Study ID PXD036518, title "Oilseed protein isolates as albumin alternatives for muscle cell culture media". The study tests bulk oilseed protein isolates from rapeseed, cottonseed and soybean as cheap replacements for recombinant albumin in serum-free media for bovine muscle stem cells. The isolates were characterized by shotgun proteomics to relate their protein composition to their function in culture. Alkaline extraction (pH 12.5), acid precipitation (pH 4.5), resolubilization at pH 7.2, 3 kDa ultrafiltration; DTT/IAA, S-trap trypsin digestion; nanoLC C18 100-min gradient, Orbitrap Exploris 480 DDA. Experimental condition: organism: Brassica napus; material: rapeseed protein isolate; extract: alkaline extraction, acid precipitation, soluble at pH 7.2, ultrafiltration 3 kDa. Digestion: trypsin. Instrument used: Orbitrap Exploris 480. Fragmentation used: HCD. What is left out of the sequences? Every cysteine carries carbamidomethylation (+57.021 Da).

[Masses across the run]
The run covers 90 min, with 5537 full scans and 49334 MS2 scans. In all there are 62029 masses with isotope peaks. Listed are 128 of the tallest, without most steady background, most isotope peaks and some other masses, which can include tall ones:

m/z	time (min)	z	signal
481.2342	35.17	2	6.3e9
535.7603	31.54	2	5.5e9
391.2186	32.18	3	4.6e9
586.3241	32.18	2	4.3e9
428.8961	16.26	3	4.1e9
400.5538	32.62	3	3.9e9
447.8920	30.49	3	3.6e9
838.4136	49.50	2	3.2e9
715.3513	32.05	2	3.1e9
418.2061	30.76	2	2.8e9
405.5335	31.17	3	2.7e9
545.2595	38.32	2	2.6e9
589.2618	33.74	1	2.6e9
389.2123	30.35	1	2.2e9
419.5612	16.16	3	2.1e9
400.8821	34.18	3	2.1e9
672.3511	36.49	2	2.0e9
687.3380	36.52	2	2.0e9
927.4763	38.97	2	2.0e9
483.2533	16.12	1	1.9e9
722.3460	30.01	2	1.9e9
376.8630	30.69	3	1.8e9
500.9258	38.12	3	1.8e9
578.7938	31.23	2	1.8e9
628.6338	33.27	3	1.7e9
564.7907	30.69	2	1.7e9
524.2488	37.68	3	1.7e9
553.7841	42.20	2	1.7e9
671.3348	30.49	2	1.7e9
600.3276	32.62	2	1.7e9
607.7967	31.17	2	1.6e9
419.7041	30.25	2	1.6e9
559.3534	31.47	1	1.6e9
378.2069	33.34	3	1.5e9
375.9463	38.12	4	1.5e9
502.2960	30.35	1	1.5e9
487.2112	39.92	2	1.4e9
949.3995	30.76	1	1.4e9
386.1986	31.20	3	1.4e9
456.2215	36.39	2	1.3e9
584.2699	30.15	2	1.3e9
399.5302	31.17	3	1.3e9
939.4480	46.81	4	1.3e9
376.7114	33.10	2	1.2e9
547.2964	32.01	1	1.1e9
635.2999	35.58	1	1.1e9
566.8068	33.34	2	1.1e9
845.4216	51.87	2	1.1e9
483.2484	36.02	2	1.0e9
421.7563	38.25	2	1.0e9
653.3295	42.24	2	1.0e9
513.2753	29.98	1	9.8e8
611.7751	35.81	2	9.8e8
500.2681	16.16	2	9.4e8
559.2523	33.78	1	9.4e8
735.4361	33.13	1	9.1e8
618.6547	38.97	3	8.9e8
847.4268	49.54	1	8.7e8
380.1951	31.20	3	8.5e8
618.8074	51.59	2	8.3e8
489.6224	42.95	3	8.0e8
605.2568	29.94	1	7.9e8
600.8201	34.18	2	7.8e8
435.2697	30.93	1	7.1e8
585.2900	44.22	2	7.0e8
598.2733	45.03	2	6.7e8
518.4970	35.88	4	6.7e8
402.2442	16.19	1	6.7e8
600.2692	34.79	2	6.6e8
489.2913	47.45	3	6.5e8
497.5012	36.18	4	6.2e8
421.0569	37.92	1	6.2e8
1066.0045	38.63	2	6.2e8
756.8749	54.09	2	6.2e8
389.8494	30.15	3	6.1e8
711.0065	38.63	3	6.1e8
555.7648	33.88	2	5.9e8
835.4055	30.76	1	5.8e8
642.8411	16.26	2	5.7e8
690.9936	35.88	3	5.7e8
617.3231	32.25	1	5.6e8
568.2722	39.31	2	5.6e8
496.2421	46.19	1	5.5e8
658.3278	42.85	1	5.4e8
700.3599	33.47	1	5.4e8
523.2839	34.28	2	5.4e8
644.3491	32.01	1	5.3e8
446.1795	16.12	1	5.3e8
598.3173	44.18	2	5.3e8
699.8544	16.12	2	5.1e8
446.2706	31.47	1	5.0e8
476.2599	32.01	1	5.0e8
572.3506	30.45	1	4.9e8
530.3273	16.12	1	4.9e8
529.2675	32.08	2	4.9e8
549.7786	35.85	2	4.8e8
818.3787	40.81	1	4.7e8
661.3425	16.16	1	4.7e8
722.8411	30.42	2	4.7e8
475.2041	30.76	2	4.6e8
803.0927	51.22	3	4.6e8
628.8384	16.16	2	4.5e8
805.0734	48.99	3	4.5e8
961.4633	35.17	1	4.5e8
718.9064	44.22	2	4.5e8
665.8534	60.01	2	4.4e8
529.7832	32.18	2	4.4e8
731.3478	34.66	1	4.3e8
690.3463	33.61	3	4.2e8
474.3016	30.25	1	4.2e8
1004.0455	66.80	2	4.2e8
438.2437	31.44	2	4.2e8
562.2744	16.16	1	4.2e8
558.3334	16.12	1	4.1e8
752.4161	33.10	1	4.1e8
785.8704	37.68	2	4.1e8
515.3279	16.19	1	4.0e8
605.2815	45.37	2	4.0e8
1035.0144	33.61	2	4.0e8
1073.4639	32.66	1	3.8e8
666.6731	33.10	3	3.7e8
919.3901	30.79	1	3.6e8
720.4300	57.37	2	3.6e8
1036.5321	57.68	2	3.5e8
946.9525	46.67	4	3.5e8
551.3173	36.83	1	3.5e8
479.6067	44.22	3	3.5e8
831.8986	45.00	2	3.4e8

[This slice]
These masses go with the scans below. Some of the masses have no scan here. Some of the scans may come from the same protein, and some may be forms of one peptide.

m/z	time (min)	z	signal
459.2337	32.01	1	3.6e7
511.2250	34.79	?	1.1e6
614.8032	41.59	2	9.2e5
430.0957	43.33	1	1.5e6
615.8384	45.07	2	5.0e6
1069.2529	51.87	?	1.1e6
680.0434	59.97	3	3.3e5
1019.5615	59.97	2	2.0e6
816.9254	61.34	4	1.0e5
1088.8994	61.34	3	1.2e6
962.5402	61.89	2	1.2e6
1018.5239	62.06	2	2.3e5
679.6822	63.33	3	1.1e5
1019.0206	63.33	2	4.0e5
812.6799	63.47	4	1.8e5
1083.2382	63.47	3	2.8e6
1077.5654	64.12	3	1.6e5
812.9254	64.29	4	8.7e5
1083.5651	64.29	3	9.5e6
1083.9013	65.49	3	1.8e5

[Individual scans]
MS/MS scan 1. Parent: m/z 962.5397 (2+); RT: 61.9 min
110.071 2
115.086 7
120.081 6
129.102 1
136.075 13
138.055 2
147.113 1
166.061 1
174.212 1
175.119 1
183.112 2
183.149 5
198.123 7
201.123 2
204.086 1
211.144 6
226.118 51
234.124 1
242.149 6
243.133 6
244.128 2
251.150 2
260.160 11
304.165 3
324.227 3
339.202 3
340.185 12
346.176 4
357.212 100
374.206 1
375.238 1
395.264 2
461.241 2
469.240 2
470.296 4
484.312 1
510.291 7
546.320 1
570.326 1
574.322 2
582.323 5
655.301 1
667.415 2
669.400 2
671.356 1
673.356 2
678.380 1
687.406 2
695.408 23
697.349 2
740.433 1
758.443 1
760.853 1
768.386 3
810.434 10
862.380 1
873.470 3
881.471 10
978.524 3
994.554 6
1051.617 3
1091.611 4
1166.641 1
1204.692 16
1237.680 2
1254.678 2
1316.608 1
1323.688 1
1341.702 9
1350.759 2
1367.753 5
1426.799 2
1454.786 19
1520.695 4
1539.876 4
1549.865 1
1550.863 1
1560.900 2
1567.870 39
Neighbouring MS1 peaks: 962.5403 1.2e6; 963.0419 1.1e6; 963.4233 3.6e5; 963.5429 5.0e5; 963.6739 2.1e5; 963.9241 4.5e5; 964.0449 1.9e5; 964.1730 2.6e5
Peptide call: VTYPIIADPNKEIIPQL (prob. 0.99)
What each peak is: 136.075 imm(Y), 183.112 b2-18, 183.149 internal-PI-28, 198.123 internal-PQ-28, 201.123 b2, 211.144 internal-PI, 226.118 internal-PQ, 242.149 y2-18, 243.133 y2-17, 260.160 y2, 324.227 internal-PII, 339.202 y3-18, 340.185 y3-17, 346.176 b3-18, 357.212 y3, 374.206 internal-YPI, 395.264 internal-PIIA, 461.241 b4, 469.240 internal-PNKE, 470.296 y4, 484.312 internal-KEII, 510.291 internal-PIIAD, 574.322 b5, 582.323 internal-PNKEI, 669.400 b6-18, 671.356 b12^2+, 687.406 b6, 695.408 internal-PNKEII, 740.433 b7-18, 758.443 b7, 873.470 b8, 1051.617 y9, 1166.641 y10, 1237.680 y11, 1323.688 b12-18, 1341.702 b12, 1350.759 y12, 1426.799 a13, 1454.786 b13, 1539.876 a14, 1549.865 b14-18, 1550.863 b14-18 iso1, 1560.900 y14, 1567.870 b14

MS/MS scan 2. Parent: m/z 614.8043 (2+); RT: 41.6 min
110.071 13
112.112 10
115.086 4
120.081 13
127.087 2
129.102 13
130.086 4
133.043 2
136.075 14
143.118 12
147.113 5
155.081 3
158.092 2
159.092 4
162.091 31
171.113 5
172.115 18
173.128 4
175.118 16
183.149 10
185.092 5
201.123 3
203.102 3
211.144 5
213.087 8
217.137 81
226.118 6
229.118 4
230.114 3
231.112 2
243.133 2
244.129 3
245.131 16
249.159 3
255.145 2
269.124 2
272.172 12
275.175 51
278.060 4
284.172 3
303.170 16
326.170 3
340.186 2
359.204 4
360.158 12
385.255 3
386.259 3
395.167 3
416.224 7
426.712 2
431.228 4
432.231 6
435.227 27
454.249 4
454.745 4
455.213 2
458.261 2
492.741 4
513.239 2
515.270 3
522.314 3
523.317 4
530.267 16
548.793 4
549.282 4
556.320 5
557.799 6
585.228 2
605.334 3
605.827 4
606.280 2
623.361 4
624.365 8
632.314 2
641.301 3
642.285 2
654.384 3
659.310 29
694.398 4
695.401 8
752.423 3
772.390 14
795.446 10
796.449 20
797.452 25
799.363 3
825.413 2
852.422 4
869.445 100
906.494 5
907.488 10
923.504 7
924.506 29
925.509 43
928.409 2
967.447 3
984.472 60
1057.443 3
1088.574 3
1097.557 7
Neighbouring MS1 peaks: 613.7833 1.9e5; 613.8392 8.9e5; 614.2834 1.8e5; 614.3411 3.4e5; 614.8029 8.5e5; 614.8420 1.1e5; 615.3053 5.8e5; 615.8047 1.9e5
Peptide call: MIDPIENGPSR (prob. 0.99)
What each peak is: 127.087 internal-GP-28, 155.081 internal-GP, 158.092 y1-17, 175.118 y1, 183.149 internal-PI-28, 185.092 internal-PS, 201.123 internal-ID-28, 211.144 internal-PI, 213.087 internal-DP, 217.137 a2, 229.118 internal-ID, 243.133 internal-IE, 245.131 b2, 269.124 internal-NGP, 326.170 internal-IDP, 340.186 internal-PIE, 359.204 y3, 360.158 b3, 416.224 y4, 426.712 y8-17^2+, 435.227 y8^2+, 455.213 internal-DPIE, 492.741 y9^2+, 513.239 y5-17, 530.267 y5, 549.282 y10^2+, 641.301 y6-18, 642.285 y6-17, 659.310 y6, 772.390 y7, 852.422 y8-17, 869.445 y8, 967.447 b9, 984.472 y9, 1097.557 y10

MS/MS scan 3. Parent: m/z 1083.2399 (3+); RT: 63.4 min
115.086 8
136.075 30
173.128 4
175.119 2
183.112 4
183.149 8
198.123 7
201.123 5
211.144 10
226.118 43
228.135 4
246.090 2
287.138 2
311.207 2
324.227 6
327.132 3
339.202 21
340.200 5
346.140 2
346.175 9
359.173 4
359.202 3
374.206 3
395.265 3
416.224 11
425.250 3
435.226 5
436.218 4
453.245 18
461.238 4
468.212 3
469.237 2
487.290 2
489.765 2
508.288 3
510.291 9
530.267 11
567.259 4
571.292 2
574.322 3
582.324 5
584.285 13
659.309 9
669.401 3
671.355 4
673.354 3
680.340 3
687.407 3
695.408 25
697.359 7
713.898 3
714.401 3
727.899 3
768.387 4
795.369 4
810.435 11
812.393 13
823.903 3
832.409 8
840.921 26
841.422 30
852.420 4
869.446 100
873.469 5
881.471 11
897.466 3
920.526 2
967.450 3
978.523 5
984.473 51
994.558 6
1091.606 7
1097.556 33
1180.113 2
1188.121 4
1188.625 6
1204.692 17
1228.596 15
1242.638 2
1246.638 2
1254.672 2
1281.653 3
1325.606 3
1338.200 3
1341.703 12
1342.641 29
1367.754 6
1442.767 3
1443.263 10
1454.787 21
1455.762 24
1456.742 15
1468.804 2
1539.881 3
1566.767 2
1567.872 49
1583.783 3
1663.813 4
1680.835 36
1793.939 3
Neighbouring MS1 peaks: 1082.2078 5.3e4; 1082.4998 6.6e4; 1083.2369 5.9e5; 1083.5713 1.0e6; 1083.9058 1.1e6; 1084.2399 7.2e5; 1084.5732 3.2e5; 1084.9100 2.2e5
Against scan 1, this peptide measures about 1323.63 Da heavier. Recurring here: that scan's b4, b5, b6, b8, b12, b12^2+, b13 and b14. Shifted by that mass: that scan's y2 to 1583.783 (y14 here), y3 to 1680.835 (y15 here).
Peptide call: VTYPIIADPNKEIIPQLNMIDPIENGPSR (prob. 0.99)
What each peak is: 136.075 imm(Y), 173.128 a2, 175.119 y1, 183.112 b2-18, 183.149 internal-PI-28, 198.123 internal-PQ-28, 201.123 b2, 211.144 internal-PI, 226.118 internal-PQ, 228.135 internal-LN, 246.090 internal-NM, 324.227 internal-PII, 327.132 internal-DPN, 339.202 internal-IPQ, 340.200 internal-PNK, 346.175 b3-18, 359.173 internal-LNM, 359.202 y3, 374.206 internal-YPI, 395.265 internal-PIIA, 416.224 y4, 435.226 y8^2+, 453.245 internal-PQLN, 461.238 b4, 469.237 internal-PNKE, 487.290 internal-YPII, 510.291 internal-PIIAD, 530.267 y5, 574.322 b5, 582.324 internal-PNKEI, 584.285 internal-PQLNM, 659.309 y6, 669.401 b6-18, 671.355 b12^2+, 687.407 b6, 695.408 internal-PNKEII, 727.899 b13^2+, 832.409 y15-17^2+, 840.921 y15^2+, 841.422 y15^2+ iso1, 852.420 y8-17, 869.446 y8, 873.469 b8, 897.466 y16^2+, 967.450 y9-17, 984.473 y9, 1097.556 y10, 1188.121 y21^2+, 1188.625 y21^2+ iso1, 1228.596 y11, 1325.606 y12-17, 1341.703 b12, 1342.641 y12, 1442.767 y26^2+, 1443.263 y26^2+ iso1, 1454.787 b13, 1539.881 a14, 1566.767 y14-17, 1567.872 b14, 1583.783 y14, 1663.813 y15-17, 1680.835 y15

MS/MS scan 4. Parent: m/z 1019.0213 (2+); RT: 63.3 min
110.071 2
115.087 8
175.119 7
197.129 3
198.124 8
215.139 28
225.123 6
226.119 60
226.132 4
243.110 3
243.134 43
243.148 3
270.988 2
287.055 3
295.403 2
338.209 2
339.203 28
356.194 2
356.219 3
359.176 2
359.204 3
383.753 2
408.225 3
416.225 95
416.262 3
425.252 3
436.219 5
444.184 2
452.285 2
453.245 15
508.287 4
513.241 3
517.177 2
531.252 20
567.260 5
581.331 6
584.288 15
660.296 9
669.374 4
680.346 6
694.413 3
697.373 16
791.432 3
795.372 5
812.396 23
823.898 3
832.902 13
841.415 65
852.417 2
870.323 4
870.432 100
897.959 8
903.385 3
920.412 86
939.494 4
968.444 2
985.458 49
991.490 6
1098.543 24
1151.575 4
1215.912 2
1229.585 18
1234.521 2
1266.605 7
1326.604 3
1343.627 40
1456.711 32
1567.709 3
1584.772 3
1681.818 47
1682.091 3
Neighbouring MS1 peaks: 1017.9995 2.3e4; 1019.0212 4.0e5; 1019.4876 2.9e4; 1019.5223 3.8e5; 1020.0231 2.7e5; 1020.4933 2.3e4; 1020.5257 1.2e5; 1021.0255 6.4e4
Relative to scan 2, this peptide measures about 808.43 Da heavier. Shared peaks include that scan's y1, y3 and y4.
Peptide call: EIIPQLNMIDPIEN(deam)GPSR (prob. 0.99)
What each peak is: 175.119 y1, 198.124 internal-PQ-28, 215.139 a2, 225.123 b2-18, 226.119 internal-PQ, 243.134 b2, 338.209 b3-18, 339.203 internal-IPQ, 356.194 internal-QLN, 356.219 b3, 359.176 internal-LNM, 359.204 y3, 416.225 y4, 452.285 internal-IIPQ, 453.245 internal-PQLN, 513.241 y5-18, 531.252 y5, 581.331 b5, 584.288 internal-PQLNM, 660.296 y6, 694.413 b6, 697.373 internal-PQLNMI, 791.432 b7-17, 832.902 y15-17^2+, 841.415 y15^2+, 852.417 y8-18, 870.432 y8, 897.959 y16^2+, 939.494 b8, 985.458 y9, 1098.543 y10, 1229.585 y11, 1326.604 y12-17, 1343.627 y12, 1456.711 y13, 1584.772 y14, 1681.818 y15

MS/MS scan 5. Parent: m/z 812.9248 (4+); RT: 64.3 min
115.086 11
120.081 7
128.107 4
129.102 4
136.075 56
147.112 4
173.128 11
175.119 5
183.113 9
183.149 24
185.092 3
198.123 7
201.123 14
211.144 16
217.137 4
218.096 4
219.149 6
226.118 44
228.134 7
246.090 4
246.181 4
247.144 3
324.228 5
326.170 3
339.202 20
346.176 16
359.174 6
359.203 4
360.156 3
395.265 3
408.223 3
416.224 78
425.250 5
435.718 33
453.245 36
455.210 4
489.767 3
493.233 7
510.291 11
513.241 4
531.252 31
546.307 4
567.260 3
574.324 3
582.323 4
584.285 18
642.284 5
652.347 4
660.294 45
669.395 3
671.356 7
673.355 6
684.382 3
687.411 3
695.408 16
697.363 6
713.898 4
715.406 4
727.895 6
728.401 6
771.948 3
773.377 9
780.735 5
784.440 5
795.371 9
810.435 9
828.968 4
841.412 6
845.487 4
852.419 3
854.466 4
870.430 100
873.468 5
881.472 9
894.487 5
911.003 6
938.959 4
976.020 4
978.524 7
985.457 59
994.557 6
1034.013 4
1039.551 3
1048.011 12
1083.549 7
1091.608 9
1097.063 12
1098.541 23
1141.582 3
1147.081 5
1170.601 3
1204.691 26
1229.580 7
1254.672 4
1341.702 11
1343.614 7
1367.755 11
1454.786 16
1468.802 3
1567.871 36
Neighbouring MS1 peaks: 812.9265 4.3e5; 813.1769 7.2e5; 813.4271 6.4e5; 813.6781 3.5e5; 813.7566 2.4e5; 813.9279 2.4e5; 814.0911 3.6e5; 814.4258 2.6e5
Compared with scan 3, this peptide measures about 0.97 Da heavier. Recurring here: scan 3's b12, b12^2+, b13, b13^2+, b14, y1, y3 and y4. Moved by the same mass, divided by the ion's charge: scan 3's y5 to 531.252, y6 to 660.294, y8 to 870.430, y8^2+ to 435.718, y9 to 985.457.
Peptide call: VTYPIIADPNKEIIPQLNMIDPIEN(deam)GPSR (prob. 0.99)
What each peak is: 136.075 imm(Y), 173.128 a2, 175.119 y1, 183.113 b2-18, 183.149 internal-PI-28, 185.092 internal-PS, 198.123 internal-PQ-28, 201.123 b2, 211.144 internal-PI, 218.096 internal-NM-28, 226.118 internal-PQ, 228.134 internal-LN, 246.090 internal-NM, 324.228 internal-PII, 326.170 internal-IDP, 339.202 internal-IPQ, 346.176 b3-18, 359.174 internal-LNM, 359.203 y3, 360.156 internal-MID, 395.265 internal-PIIA, 416.224 y4, 435.718 y8^2+, 453.245 internal-PQLN, 455.210 internal-DPIE, 493.233 y9^2+, 510.291 internal-PIIAD, 513.241 y5-18, 531.252 y5, 574.324 b5, 582.323 internal-PNKEI, 584.285 internal-PQLNM, 642.284 y6-18, 660.294 y6, 669.395 b6-18, 671.356 b12^2+, 687.411 b6, 695.408 internal-PNKEII, 727.895 b13^2+, 728.401 b13^2+ iso1, 773.377 y7, 784.440 b14^2+, 841.412 y15^2+, 852.419 y8-18, 870.430 y8, 873.468 b8, 985.457 y9, 1098.541 y10, 1229.580 y11, 1341.702 b12, 1343.614 y12, 1454.786 b13, 1567.871 b14

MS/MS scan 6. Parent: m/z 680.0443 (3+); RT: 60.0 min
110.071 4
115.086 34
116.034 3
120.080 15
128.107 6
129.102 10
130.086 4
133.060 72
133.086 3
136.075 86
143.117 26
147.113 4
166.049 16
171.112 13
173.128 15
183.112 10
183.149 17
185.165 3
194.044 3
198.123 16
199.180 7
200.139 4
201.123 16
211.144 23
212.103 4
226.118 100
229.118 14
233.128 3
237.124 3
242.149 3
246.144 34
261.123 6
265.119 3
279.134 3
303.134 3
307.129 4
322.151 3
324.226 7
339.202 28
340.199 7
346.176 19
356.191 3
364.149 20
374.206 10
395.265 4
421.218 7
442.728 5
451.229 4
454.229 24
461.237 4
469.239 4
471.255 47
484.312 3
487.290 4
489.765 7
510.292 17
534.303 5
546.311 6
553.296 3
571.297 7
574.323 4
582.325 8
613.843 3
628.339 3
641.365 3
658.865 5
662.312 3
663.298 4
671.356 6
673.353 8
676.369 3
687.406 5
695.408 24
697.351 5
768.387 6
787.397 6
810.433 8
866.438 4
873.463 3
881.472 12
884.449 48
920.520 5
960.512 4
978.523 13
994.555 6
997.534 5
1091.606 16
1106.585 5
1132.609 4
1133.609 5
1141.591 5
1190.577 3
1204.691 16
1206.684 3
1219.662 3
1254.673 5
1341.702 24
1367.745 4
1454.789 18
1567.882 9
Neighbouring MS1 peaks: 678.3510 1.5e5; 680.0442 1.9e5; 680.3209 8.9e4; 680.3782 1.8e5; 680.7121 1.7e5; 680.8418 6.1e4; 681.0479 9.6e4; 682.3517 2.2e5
Relative to scan 1, the neutral mass is about 114.05 Da heavier. The peaks in common include scan 1's b4, b5, b6, b8, b12, b12^2+, b13 and b14. Moved by the same mass: that scan's y2 to 374.206 (y3 here), y3 to 471.255 (y4 here).
Peptide call: VTYPIIADPNKEIIPQLN (prob. 0.99)
What each peak is: 116.034 y1-17, 133.060 y1, 136.075 imm(Y), 173.128 a2, 183.112 b2-18, 201.123 b2, 229.118 y2-17, 246.144 y2, 324.226 internal-PII, 339.202 internal-IPQ, 340.199 internal-PNK, 346.176 b3-18, 356.191 y3-18, 374.206 y3, 395.265 internal-PIIA, 454.229 y4-17, 461.237 b4, 469.239 internal-PNKE, 471.255 y4, 484.312 internal-KEII, 487.290 internal-YPII, 510.292 internal-PIIAD, 574.323 b5, 582.325 internal-PNKEI, 671.356 b12^2+, 676.369 y12^2+, 687.406 b6, 695.408 internal-PNKEII, 873.463 b8, 1341.702 b12, 1454.789 b13, 1567.882 b14

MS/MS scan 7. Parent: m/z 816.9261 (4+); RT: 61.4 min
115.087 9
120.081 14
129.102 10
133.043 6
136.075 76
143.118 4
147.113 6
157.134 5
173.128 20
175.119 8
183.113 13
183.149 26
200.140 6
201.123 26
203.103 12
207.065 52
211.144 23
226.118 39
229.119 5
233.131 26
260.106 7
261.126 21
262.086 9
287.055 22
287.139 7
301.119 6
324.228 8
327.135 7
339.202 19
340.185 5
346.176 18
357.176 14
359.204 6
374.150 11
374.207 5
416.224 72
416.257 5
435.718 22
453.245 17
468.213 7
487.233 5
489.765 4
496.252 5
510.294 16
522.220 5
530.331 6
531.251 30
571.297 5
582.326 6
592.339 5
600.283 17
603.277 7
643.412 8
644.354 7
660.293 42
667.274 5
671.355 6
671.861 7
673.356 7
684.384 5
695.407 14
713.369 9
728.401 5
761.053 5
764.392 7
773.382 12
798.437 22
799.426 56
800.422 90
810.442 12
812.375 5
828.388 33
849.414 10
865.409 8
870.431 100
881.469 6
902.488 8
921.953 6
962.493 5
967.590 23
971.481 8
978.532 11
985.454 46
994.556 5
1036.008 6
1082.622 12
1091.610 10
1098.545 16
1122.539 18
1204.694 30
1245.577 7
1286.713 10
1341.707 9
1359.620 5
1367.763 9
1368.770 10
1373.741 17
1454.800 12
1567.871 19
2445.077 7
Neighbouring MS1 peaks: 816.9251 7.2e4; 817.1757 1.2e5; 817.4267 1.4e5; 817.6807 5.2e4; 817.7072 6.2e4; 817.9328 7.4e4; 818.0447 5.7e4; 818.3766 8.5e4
Against scan 5, the neutral mass is about 16.01 Da heavier. Recurring here: scan 5's y4, y5, y6, y7, y8, y8^2+, y9 and y10. Moved by the same mass, divided by the ion's charge: that scan's y11 to 1245.577, y12 to 1359.620, y15^2+ to 849.414.
Peptide call: VTYPIIADPNKEIIPQLNM(ox)IDPIEN(deam)GPSR (prob. 0.99)
What each peak is: 136.075 imm(Y), 173.128 a2, 175.119 y1, 183.113 b2-18, 201.123 b2, 324.228 internal-PII, 339.202 internal-IPQ, 340.185 internal-PIE, 346.176 b3-18, 359.204 y3, 374.207 internal-YPI, 416.224 y4, 435.718 y8^2+, 453.245 internal-PQLN, 510.294 internal-PIIAD, 531.251 y5, 582.326 internal-PNKEI, 600.283 internal-PQLNM(ox), 660.293 y6, 671.355 b12^2+, 671.861 b12^2+ iso1, 695.407 internal-PNKEII, 713.369 internal-PQLNM(ox)I, 773.382 y7, 849.414 y15^2+, 870.431 y8, 962.493 y17^2+, 985.454 y9, 1098.545 y10, 1245.577 y11, 1341.707 b12, 1359.620 y12, 1454.800 b13, 1567.871 b14

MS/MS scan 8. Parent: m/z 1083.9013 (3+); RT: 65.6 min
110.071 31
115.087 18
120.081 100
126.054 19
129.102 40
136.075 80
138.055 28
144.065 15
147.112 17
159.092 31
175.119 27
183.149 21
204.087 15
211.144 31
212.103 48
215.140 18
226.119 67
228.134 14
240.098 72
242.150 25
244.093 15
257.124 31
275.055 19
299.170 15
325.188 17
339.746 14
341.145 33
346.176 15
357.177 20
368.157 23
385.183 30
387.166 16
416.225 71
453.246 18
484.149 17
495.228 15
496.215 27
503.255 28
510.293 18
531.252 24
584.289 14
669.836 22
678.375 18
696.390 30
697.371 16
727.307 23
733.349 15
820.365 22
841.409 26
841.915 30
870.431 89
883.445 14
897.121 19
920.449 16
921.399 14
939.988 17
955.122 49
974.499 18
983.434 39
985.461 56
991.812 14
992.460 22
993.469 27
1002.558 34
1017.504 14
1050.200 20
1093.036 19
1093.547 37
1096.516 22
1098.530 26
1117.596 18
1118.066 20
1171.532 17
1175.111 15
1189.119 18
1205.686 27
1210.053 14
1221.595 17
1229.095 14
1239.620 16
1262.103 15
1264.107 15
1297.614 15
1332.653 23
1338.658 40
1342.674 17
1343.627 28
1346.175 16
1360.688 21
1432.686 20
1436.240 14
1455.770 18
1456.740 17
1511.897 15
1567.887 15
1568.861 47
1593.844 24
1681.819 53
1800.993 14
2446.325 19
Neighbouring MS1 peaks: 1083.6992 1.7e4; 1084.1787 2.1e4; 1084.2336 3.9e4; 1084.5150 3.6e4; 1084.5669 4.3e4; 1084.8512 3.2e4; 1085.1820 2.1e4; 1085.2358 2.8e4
Against scan 5, the neutral mass is about 1.01 Da heavier. The peaks in common include scan 5's y1, y4, y5, y8, y9, y10, y12 and y15^2+. Shifted by that mass: scan 5's b13 to 1455.770, b14 to 1568.861.
Peptide call: VTYPIIADPN(deam)KEIIPQLNMIDPIEN(deam)GPSR (prob. 0.85)
What each peak is: 136.075 imm(Y), 175.119 y1, 257.124 y5-18^2+, 346.176 b3-18, 416.225 y4, 453.246 internal-PQLN, 510.293 internal-PIIAD, 531.252 y5, 584.289 internal-PQLNM, 696.390 internal-PN(deam)KEII, 697.371 internal-PQLNMI, 841.409 y15^2+, 841.915 y15^2+ iso1, 870.431 y8, 985.461 y9, 1098.530 y10, 1189.119 y21^2+, 1338.658 y24^2+, 1342.674 b12, 1343.627 y12, 1455.770 b13, 1568.861 b14, 1681.819 y15

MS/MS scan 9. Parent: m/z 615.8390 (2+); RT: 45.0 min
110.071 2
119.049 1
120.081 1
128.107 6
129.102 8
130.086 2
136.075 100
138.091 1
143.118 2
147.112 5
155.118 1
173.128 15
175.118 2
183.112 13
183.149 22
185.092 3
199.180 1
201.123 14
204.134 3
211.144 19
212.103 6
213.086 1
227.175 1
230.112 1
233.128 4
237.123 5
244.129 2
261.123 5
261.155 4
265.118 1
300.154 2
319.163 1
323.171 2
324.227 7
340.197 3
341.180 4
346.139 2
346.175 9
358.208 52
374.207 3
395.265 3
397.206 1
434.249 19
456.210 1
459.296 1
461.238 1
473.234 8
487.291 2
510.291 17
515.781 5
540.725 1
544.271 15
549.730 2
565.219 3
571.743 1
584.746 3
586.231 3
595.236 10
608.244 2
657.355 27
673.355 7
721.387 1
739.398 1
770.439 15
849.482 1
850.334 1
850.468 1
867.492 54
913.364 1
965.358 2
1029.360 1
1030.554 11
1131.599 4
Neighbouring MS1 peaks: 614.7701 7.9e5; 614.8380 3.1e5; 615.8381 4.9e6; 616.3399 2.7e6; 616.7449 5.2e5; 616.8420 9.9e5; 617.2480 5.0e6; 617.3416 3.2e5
Compared with scan 1, the neutral mass is about 693.40 Da lighter. Recurring here: that scan's b2 and b4. Moved by the same mass: scan 1's y9 to 358.208 (y3 here), y10 to 473.234 (y4 here), y11 to 544.271 (y5 here), y12 to 657.355 (y6 here), y14 to 867.492 (y8 here).
Peptide call: VTYPIIADPNK (prob. 0.99)
What each peak is: 129.102 y1-18, 130.086 y1-17, 136.075 imm(Y), 147.112 y1, 173.128 a2, 183.112 b2-18, 183.149 internal-PI-28, 185.092 internal-DP-28, 199.180 internal-II-28, 201.123 b2, 211.144 internal-PI, 212.103 internal-PN, 213.086 internal-DP, 227.175 internal-II, 233.128 internal-YP-28, 237.123 internal-TY-28, 244.129 y2-17, 261.123 internal-YP, 261.155 y2, 265.118 internal-TY, 300.154 internal-IAD, 324.227 internal-PII, 340.197 y3-18, 341.180 y3-17, 346.175 b3-18, 358.208 y3, 374.207 internal-YPI, 395.265 internal-PIIA, 397.206 internal-IADP, 434.249 y8^2+, 456.210 y4-17, 461.238 b4, 473.234 y4, 487.291 internal-YPII, 510.291 internal-PIIAD, 515.781 y9^2+, 544.271 y5, 657.355 y6, 770.439 y7, 849.482 y8-18, 850.468 y8-17, 867.492 y8, 1030.554 y9, 1131.599 y10

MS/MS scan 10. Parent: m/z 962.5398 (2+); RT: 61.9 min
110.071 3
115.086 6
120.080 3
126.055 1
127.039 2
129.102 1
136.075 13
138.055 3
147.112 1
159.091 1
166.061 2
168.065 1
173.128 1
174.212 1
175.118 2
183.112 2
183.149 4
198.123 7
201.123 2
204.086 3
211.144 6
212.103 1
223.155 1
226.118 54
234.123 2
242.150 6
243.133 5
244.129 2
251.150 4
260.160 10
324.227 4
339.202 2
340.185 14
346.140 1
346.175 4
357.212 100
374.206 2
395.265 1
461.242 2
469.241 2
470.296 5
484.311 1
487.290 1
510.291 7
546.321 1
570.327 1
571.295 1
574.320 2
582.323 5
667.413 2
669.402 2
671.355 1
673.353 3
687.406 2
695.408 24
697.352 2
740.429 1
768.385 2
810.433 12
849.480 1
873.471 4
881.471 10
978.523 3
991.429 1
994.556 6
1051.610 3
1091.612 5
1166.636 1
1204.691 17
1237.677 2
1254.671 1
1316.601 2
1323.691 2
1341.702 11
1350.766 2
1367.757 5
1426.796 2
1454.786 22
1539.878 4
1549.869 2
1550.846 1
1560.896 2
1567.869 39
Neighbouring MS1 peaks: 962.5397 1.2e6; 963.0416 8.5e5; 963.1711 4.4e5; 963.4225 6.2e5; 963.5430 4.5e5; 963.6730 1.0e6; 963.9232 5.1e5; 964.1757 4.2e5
Same precursor as scan 1 and at about the same time. Shared peaks include scan 1's y2, y3, y4, y9, y10, y11, y12 and y14.
Peptide call: VTYPIIADPNKEIIPQL (prob. 0.99)
What each peak is: 136.075 imm(Y), 173.128 a2, 183.112 b2-18, 183.149 internal-PI-28, 198.123 internal-PQ-28, 201.123 b2, 211.144 internal-PI, 212.103 internal-PN, 226.118 internal-PQ, 242.150 y2-18, 243.133 y2-17, 260.160 y2, 324.227 internal-PII, 339.202 y3-18, 340.185 y3-17, 346.175 b3-18, 357.212 y3, 374.206 internal-YPI, 395.265 internal-PIIA, 461.242 b4, 469.241 internal-PNKE, 470.296 y4, 484.311 internal-KEII, 487.290 internal-YPII, 510.291 internal-PIIAD, 574.320 b5, 582.323 internal-PNKEI, 671.355 b12^2+, 687.406 b6, 695.408 internal-PNKEII, 740.429 b7-18, 873.471 b8, 1051.610 y9, 1166.636 y10, 1237.677 y11, 1323.691 b12-18, 1341.702 b12, 1350.766 y12, 1426.796 a13, 1454.786 b13, 1539.878 a14, 1549.869 b14-18, 1550.846 b14-17, 1560.896 y14, 1567.869 b14

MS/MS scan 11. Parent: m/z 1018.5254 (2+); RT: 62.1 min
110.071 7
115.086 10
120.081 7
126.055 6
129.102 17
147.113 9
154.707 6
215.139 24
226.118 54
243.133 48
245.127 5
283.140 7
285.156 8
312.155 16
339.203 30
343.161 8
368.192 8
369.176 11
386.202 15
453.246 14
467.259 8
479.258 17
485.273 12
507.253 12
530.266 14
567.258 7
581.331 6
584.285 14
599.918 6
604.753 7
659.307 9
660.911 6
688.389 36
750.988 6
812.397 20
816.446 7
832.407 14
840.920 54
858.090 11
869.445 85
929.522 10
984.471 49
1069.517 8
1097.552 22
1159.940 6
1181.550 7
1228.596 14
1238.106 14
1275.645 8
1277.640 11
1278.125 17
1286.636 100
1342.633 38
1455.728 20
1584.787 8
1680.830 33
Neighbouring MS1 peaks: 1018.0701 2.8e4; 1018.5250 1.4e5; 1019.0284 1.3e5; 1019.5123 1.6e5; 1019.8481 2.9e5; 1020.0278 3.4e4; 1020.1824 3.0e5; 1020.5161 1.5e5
Against scan 4, the neutral mass is about 0.99 Da lighter. The peaks in common include scan 4's b2 and b5. Moved by the same mass: scan 4's y5 to 530.266, y6 to 659.307, y8 to 869.445, y9 to 984.471, y10 to 1097.552.
Peptide call: EIIPQLNMIDPIENGPSR (prob. 0.99)
What each peak is: 215.139 a2, 226.118 internal-PQ, 243.133 b2, 339.203 internal-IPQ, 453.246 internal-PQLN, 530.266 y5, 581.331 b5, 584.285 internal-PQLNM, 659.307 y6, 832.407 y15-17^2+, 840.920 y15^2+, 869.445 y8, 984.471 y9, 1097.552 y10, 1228.596 y11, 1342.633 y12, 1455.728 y13, 1680.830 y15

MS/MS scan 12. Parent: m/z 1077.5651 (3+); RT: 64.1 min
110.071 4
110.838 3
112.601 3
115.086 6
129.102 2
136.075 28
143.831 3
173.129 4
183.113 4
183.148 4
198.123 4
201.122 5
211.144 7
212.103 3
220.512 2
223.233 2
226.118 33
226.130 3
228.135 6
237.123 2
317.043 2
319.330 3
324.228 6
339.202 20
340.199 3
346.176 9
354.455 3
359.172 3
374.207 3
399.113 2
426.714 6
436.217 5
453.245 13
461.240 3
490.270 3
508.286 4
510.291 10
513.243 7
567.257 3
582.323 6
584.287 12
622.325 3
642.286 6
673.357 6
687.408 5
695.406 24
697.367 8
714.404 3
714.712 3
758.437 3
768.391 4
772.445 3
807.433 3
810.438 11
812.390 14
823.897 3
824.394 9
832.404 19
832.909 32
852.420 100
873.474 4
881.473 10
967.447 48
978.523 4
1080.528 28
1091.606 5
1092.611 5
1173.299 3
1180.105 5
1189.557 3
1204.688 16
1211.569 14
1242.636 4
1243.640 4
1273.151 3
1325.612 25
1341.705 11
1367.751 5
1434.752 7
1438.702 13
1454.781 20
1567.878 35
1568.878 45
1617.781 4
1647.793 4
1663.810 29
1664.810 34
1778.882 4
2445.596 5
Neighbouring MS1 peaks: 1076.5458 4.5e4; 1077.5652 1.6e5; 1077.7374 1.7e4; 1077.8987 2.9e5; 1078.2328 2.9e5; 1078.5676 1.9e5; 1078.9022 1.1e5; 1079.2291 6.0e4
Relative to scan 3, the neutral mass is about 17.02 Da lighter. Recurring here: that scan's b2, b4, b6, b8, b12, b13 and b14. Shifted by that mass, divided by the ion's charge: that scan's y5 to 513.243, y6 to 642.286, y8 to 852.420, y8^2+ to 426.714, y9 to 967.447.
Peptide call: VTYPIIADPNKEIIPQLNMIDPIEN(-nh3)GPSR (prob. 0.70)
What each peak is: 136.075 imm(Y), 173.129 a2, 183.113 b2-18, 183.148 internal-PI-28, 198.123 internal-PQ-28, 201.122 b2, 211.144 internal-PI, 212.103 internal-PN, 226.118 internal-PQ, 228.135 internal-LN, 324.228 internal-PII, 339.202 internal-IPQ, 340.199 internal-PNK, 346.176 b3-18, 359.172 internal-LNM, 374.207 internal-YPI, 426.714 y8^2+, 453.245 internal-PQLN, 461.240 b4, 510.291 internal-PIIAD, 513.243 y5, 582.323 internal-PNKEI, 584.287 internal-PQLNM, 642.286 y6, 687.408 b6, 695.406 internal-PNKEII, 697.367 internal-PQLNMI, 758.437 b7, 823.897 y15-17^2+, 832.404 y15^2+, 832.909 y15^2+ iso1, 852.420 y8, 873.474 b8, 967.447 y9, 1080.528 y10, 1211.569 y11, 1325.612 y12, 1341.705 b12, 1438.702 y13, 1454.781 b13, 1567.878 b14, 1568.878 b14 iso1, 1663.810 y15, 1664.810 y15 iso1

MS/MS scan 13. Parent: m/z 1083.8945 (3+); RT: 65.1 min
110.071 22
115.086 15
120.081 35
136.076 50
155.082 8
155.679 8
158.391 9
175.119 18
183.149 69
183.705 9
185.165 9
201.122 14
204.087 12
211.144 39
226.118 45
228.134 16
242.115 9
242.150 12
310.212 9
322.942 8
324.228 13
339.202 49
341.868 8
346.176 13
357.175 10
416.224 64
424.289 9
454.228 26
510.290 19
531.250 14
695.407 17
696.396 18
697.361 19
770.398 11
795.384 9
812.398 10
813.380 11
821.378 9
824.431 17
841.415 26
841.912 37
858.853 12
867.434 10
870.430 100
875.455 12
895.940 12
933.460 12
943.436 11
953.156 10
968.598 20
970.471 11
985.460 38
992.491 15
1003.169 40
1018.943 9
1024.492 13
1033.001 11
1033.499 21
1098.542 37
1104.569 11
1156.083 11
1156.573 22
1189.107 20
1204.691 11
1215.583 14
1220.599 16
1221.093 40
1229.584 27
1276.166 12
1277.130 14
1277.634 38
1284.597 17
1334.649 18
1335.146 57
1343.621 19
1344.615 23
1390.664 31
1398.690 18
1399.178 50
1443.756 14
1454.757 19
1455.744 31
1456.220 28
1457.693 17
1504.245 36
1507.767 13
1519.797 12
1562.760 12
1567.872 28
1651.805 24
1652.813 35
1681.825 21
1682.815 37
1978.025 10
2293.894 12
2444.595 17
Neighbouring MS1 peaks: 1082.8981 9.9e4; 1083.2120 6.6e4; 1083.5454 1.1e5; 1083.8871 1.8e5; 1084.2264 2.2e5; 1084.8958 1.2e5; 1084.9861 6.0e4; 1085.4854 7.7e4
Same precursor as scan 8 and at about the same time. A modification may sit on another residue here, which would move the fragments between the two sites. Shared peaks include scan 8's y1, y4, y5, y8, y9, y10 and y21^2+.
Peptide call: VTYPIIADPNKEIIPQLN(deam)MIDPIEN(deam)GPSR (prob. 0.85)
What each peak is: 136.076 imm(Y), 175.119 y1, 201.122 b2, 242.115 internal-GPS, 324.228 internal-PII, 339.202 internal-IPQ, 346.176 b3-18, 357.175 internal-QLN(deam), 416.224 y4, 454.228 internal-PQLN(deam), 510.290 internal-PIIAD, 531.250 y5, 695.407 internal-PNKEII, 841.912 y15^2+, 870.430 y8, 985.460 y9, 1098.542 y10, 1189.107 y21^2+, 1229.584 y11, 1344.615 y12, 1443.756 y26^2+, 1457.693 y13, 1567.872 b14, 1682.815 y15

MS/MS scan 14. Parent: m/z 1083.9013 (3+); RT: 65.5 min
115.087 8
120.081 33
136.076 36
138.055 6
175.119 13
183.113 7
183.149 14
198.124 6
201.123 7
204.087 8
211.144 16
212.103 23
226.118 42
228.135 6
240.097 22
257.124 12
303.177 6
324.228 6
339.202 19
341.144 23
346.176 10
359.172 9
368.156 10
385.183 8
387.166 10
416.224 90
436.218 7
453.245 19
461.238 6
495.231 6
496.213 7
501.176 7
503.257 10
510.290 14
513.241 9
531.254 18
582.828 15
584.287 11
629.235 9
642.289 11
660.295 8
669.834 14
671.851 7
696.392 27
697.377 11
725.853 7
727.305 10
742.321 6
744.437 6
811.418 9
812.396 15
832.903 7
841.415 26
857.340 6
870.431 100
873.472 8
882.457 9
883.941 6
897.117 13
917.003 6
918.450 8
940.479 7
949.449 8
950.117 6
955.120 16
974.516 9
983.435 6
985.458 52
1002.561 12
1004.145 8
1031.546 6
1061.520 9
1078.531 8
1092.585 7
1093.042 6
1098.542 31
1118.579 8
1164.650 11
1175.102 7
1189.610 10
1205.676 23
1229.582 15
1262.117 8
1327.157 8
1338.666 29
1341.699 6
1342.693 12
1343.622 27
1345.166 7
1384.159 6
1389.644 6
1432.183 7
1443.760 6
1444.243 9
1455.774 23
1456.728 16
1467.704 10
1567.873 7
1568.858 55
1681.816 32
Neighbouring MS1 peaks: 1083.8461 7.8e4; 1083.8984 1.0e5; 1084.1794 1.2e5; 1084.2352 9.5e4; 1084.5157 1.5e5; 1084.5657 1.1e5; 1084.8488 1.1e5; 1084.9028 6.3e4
The same precursor as scan 8 and at about the same time. The peaks in common include scan 8's y4, y5, y8, y9, y10, y12, y15 and y15^2+.
Peptide call: VTYPIIADPN(deam)KEIIPQLNMIDPIEN(deam)GPSR (prob. 0.85)
What each peak is: 136.076 imm(Y), 175.119 y1, 183.113 b2-18, 183.149 internal-PI-28, 198.124 internal-PQ-28, 201.123 b2, 211.144 internal-PI, 226.118 internal-PQ, 228.135 internal-LN, 257.124 y5-18^2+, 324.228 internal-PII, 339.202 internal-IPQ, 346.176 b3-18, 359.172 internal-LNM, 416.224 y4, 453.245 internal-PQLN, 461.238 b4, 510.290 internal-PIIAD, 513.241 y5-18, 531.254 y5, 584.287 internal-PQLNM, 642.289 y6-18, 660.295 y6, 671.851 b12^2+, 696.392 internal-PN(deam)KEII, 832.903 y15-17^2+, 841.415 y15^2+, 870.431 y8, 873.472 b8, 985.458 y9, 1098.542 y10, 1229.582 y11, 1342.693 b12, 1343.622 y12, 1443.760 y26^2+, 1455.774 b13, 1568.858 b14, 1681.816 y15

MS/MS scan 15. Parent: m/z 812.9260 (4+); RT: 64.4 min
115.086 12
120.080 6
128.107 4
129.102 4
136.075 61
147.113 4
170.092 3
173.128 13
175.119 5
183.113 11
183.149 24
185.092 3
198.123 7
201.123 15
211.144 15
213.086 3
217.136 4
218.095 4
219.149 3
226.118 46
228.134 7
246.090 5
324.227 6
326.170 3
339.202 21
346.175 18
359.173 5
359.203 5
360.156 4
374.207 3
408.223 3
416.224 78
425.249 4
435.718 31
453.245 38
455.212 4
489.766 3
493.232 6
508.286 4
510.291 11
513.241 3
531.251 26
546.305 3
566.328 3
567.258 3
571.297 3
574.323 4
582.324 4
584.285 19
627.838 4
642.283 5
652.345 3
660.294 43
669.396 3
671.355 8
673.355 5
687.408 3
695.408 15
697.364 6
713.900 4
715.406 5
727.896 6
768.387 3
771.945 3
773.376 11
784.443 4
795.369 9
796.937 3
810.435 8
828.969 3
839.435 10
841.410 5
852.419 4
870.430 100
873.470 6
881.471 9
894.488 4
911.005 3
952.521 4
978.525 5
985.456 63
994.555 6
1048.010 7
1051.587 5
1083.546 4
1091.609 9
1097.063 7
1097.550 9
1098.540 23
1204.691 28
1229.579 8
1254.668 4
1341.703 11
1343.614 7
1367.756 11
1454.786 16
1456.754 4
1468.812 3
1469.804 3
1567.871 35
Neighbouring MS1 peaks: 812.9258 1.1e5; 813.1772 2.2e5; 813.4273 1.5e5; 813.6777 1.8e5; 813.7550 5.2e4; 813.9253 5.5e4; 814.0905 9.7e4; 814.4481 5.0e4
The same precursor as scan 5 and at about the same time. Shared peaks include scan 5's y8, y8^2+, y9, y9^2+, y10, y11, y12 and y15^2+.
Peptide call: VTYPIIADPNKEIIPQLNMIDPIEN(deam)GPSR (prob. 0.99)
What each peak is: 136.075 imm(Y), 173.128 a2, 175.119 y1, 183.113 b2-18, 183.149 internal-PI-28, 185.092 internal-PS, 198.123 internal-PQ-28, 201.123 b2, 211.144 internal-PI, 213.086 internal-DP, 218.095 internal-NM-28, 226.118 internal-PQ, 228.134 internal-LN, 246.090 internal-NM, 324.227 internal-PII, 326.170 internal-IDP, 339.202 internal-IPQ, 346.175 b3-18, 359.173 internal-LNM, 359.203 y3, 360.156 internal-MID, 374.207 internal-YPI, 416.224 y4, 435.718 y8^2+, 453.245 internal-PQLN, 455.212 internal-DPIE, 493.232 y9^2+, 510.291 internal-PIIAD, 513.241 y5-18, 531.251 y5, 574.323 b5, 582.324 internal-PNKEI, 584.285 internal-PQLNM, 642.283 y6-18, 660.294 y6, 669.396 b6-18, 671.355 b12^2+, 687.408 b6, 695.408 internal-PNKEII, 697.364 internal-PQLNMI, 727.896 b13^2+, 773.376 y7, 784.443 b14^2+, 841.410 y15^2+, 852.419 y8-18, 870.430 y8, 873.470 b8, 952.521 b9-18, 985.456 y9, 1098.540 y10, 1229.579 y11, 1341.703 b12, 1343.614 y12, 1454.786 b13, 1567.871 b14

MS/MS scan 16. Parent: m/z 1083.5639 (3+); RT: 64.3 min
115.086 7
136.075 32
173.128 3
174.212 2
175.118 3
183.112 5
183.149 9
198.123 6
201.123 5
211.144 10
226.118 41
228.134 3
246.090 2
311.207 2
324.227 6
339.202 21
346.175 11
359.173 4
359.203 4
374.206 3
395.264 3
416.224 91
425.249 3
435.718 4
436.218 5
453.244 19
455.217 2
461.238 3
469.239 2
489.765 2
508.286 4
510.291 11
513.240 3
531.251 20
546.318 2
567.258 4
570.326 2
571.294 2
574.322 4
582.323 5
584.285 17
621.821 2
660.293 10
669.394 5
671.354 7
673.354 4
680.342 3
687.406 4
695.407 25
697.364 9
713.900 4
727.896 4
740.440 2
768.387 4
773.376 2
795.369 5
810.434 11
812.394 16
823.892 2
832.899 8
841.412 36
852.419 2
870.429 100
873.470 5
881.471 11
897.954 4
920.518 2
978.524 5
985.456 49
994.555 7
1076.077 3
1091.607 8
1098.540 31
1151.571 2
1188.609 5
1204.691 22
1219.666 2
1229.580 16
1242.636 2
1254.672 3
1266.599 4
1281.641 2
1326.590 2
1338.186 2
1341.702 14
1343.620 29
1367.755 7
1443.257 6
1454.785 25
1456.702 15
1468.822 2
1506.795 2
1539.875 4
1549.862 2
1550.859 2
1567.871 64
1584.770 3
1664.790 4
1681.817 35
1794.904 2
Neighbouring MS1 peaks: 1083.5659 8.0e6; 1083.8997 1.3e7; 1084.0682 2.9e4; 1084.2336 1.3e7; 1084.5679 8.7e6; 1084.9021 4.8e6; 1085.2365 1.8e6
The same neutral mass as scan 5, at another charge and at about the same time. Recurring here: that scan's y7, y8, y8^2+, y9, y10, y11, y12 and y15^2+.
Peptide call: VTYPIIADPNKEIIPQLNMIDPIEN(deam)GPSR (prob. 0.99)
What each peak is: 136.075 imm(Y), 173.128 a2, 175.118 y1, 183.112 b2-18, 183.149 internal-PI-28, 198.123 internal-PQ-28, 201.123 b2, 211.144 internal-PI, 226.118 internal-PQ, 228.134 internal-LN, 246.090 internal-NM, 324.227 internal-PII, 339.202 internal-IPQ, 346.175 b3-18, 359.173 internal-LNM, 359.203 y3, 374.206 internal-YPI, 395.264 internal-PIIA, 416.224 y4, 435.718 y8^2+, 453.244 internal-PQLN, 461.238 b4, 469.239 internal-PNKE, 510.291 internal-PIIAD, 513.240 y5-18, 531.251 y5, 574.322 b5, 582.323 internal-PNKEI, 584.285 internal-PQLNM, 660.293 y6, 669.394 b6-18, 671.354 b12^2+, 687.406 b6, 695.407 internal-PNKEII, 697.364 internal-PQLNMI, 727.896 b13^2+, 773.376 y7, 832.899 y15-17^2+, 841.412 y15^2+, 852.419 y8-18, 870.429 y8, 873.470 b8, 897.954 y16^2+, 985.456 y9, 1076.077 b19^2+, 1098.540 y10, 1188.609 y21^2+, 1229.580 y11, 1281.641 y23^2+, 1326.590 y12-17, 1338.186 y24^2+, 1341.702 b12, 1343.620 y12, 1443.257 y26^2+, 1454.785 b13, 1456.702 y13, 1539.875 a14, 1549.862 b14-18, 1550.859 b14-18 iso1, 1567.871 b14, 1584.770 y14, 1664.790 y15-17, 1681.817 y15, 1794.904 y16

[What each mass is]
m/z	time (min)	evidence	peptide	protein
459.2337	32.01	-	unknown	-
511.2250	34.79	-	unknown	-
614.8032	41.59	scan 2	MIDPIENGPSR	Peroxiredoxin (A0A816L1W2)
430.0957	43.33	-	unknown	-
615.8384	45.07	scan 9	VTYPIIADPNK	Peroxiredoxin (A0A816L1W2)
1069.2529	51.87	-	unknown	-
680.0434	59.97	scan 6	VTYPIIADPNKEIIPQLN	Peroxiredoxin (A0A816L1W2)
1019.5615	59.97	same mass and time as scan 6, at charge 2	VTYPIIADPNKEIIPQLN	Peroxiredoxin (A0A816L1W2)
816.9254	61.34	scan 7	VTYPIIADPNKEIIPQLNM(ox)IDPIEN(deam)GPSR	Peroxiredoxin (A0A816L1W2)
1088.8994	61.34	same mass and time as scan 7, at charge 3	VTYPIIADPNKEIIPQLNM(ox)IDPIEN(deam)GPSR	Peroxiredoxin (A0A816L1W2)
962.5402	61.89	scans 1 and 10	VTYPIIADPNKEIIPQL	Peroxiredoxin (A0A816L1W2)
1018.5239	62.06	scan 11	EIIPQLNMIDPIENGPSR	Peroxiredoxin (A0A816L1W2)
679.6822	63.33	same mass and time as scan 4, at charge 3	EIIPQLNMIDPIEN(deam)GPSR	Peroxiredoxin (A0A816L1W2)
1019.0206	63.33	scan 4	EIIPQLNMIDPIEN(deam)GPSR	Peroxiredoxin (A0A816L1W2)
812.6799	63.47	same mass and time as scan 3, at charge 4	VTYPIIADPNKEIIPQLNMIDPIENGPSR	Peroxiredoxin (A0A816L1W2)
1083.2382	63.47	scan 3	VTYPIIADPNKEIIPQLNMIDPIENGPSR	Peroxiredoxin (A0A816L1W2)
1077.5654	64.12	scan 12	VTYPIIADPNKEIIPQLNMIDPIEN(-nh3)GPSR (uncertain)	Peroxiredoxin (A0A816L1W2), if the peptide is right
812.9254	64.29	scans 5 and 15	VTYPIIADPNKEIIPQLNMIDPIEN(deam)GPSR	Peroxiredoxin (A0A816L1W2)
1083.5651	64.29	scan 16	VTYPIIADPNKEIIPQLNMIDPIEN(deam)GPSR	Peroxiredoxin (A0A816L1W2)
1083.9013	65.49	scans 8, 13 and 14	VTYPIIADPNKEIIPQLN(deam)MIDPIEN(deam)GPSR	Peroxiredoxin (A0A816L1W2)

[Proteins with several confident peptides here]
- Scans 1, 2, 3, 4, 5, 6, 7, 8, 9, 10, 11, 13, 14, 15 and 16: 6 peptides of Peroxiredoxin (DARMORV10_C05P35800.1, A0A816L1W2). These scans cover residues 94-122 of its 216 residues. Scan 12 may belong here too.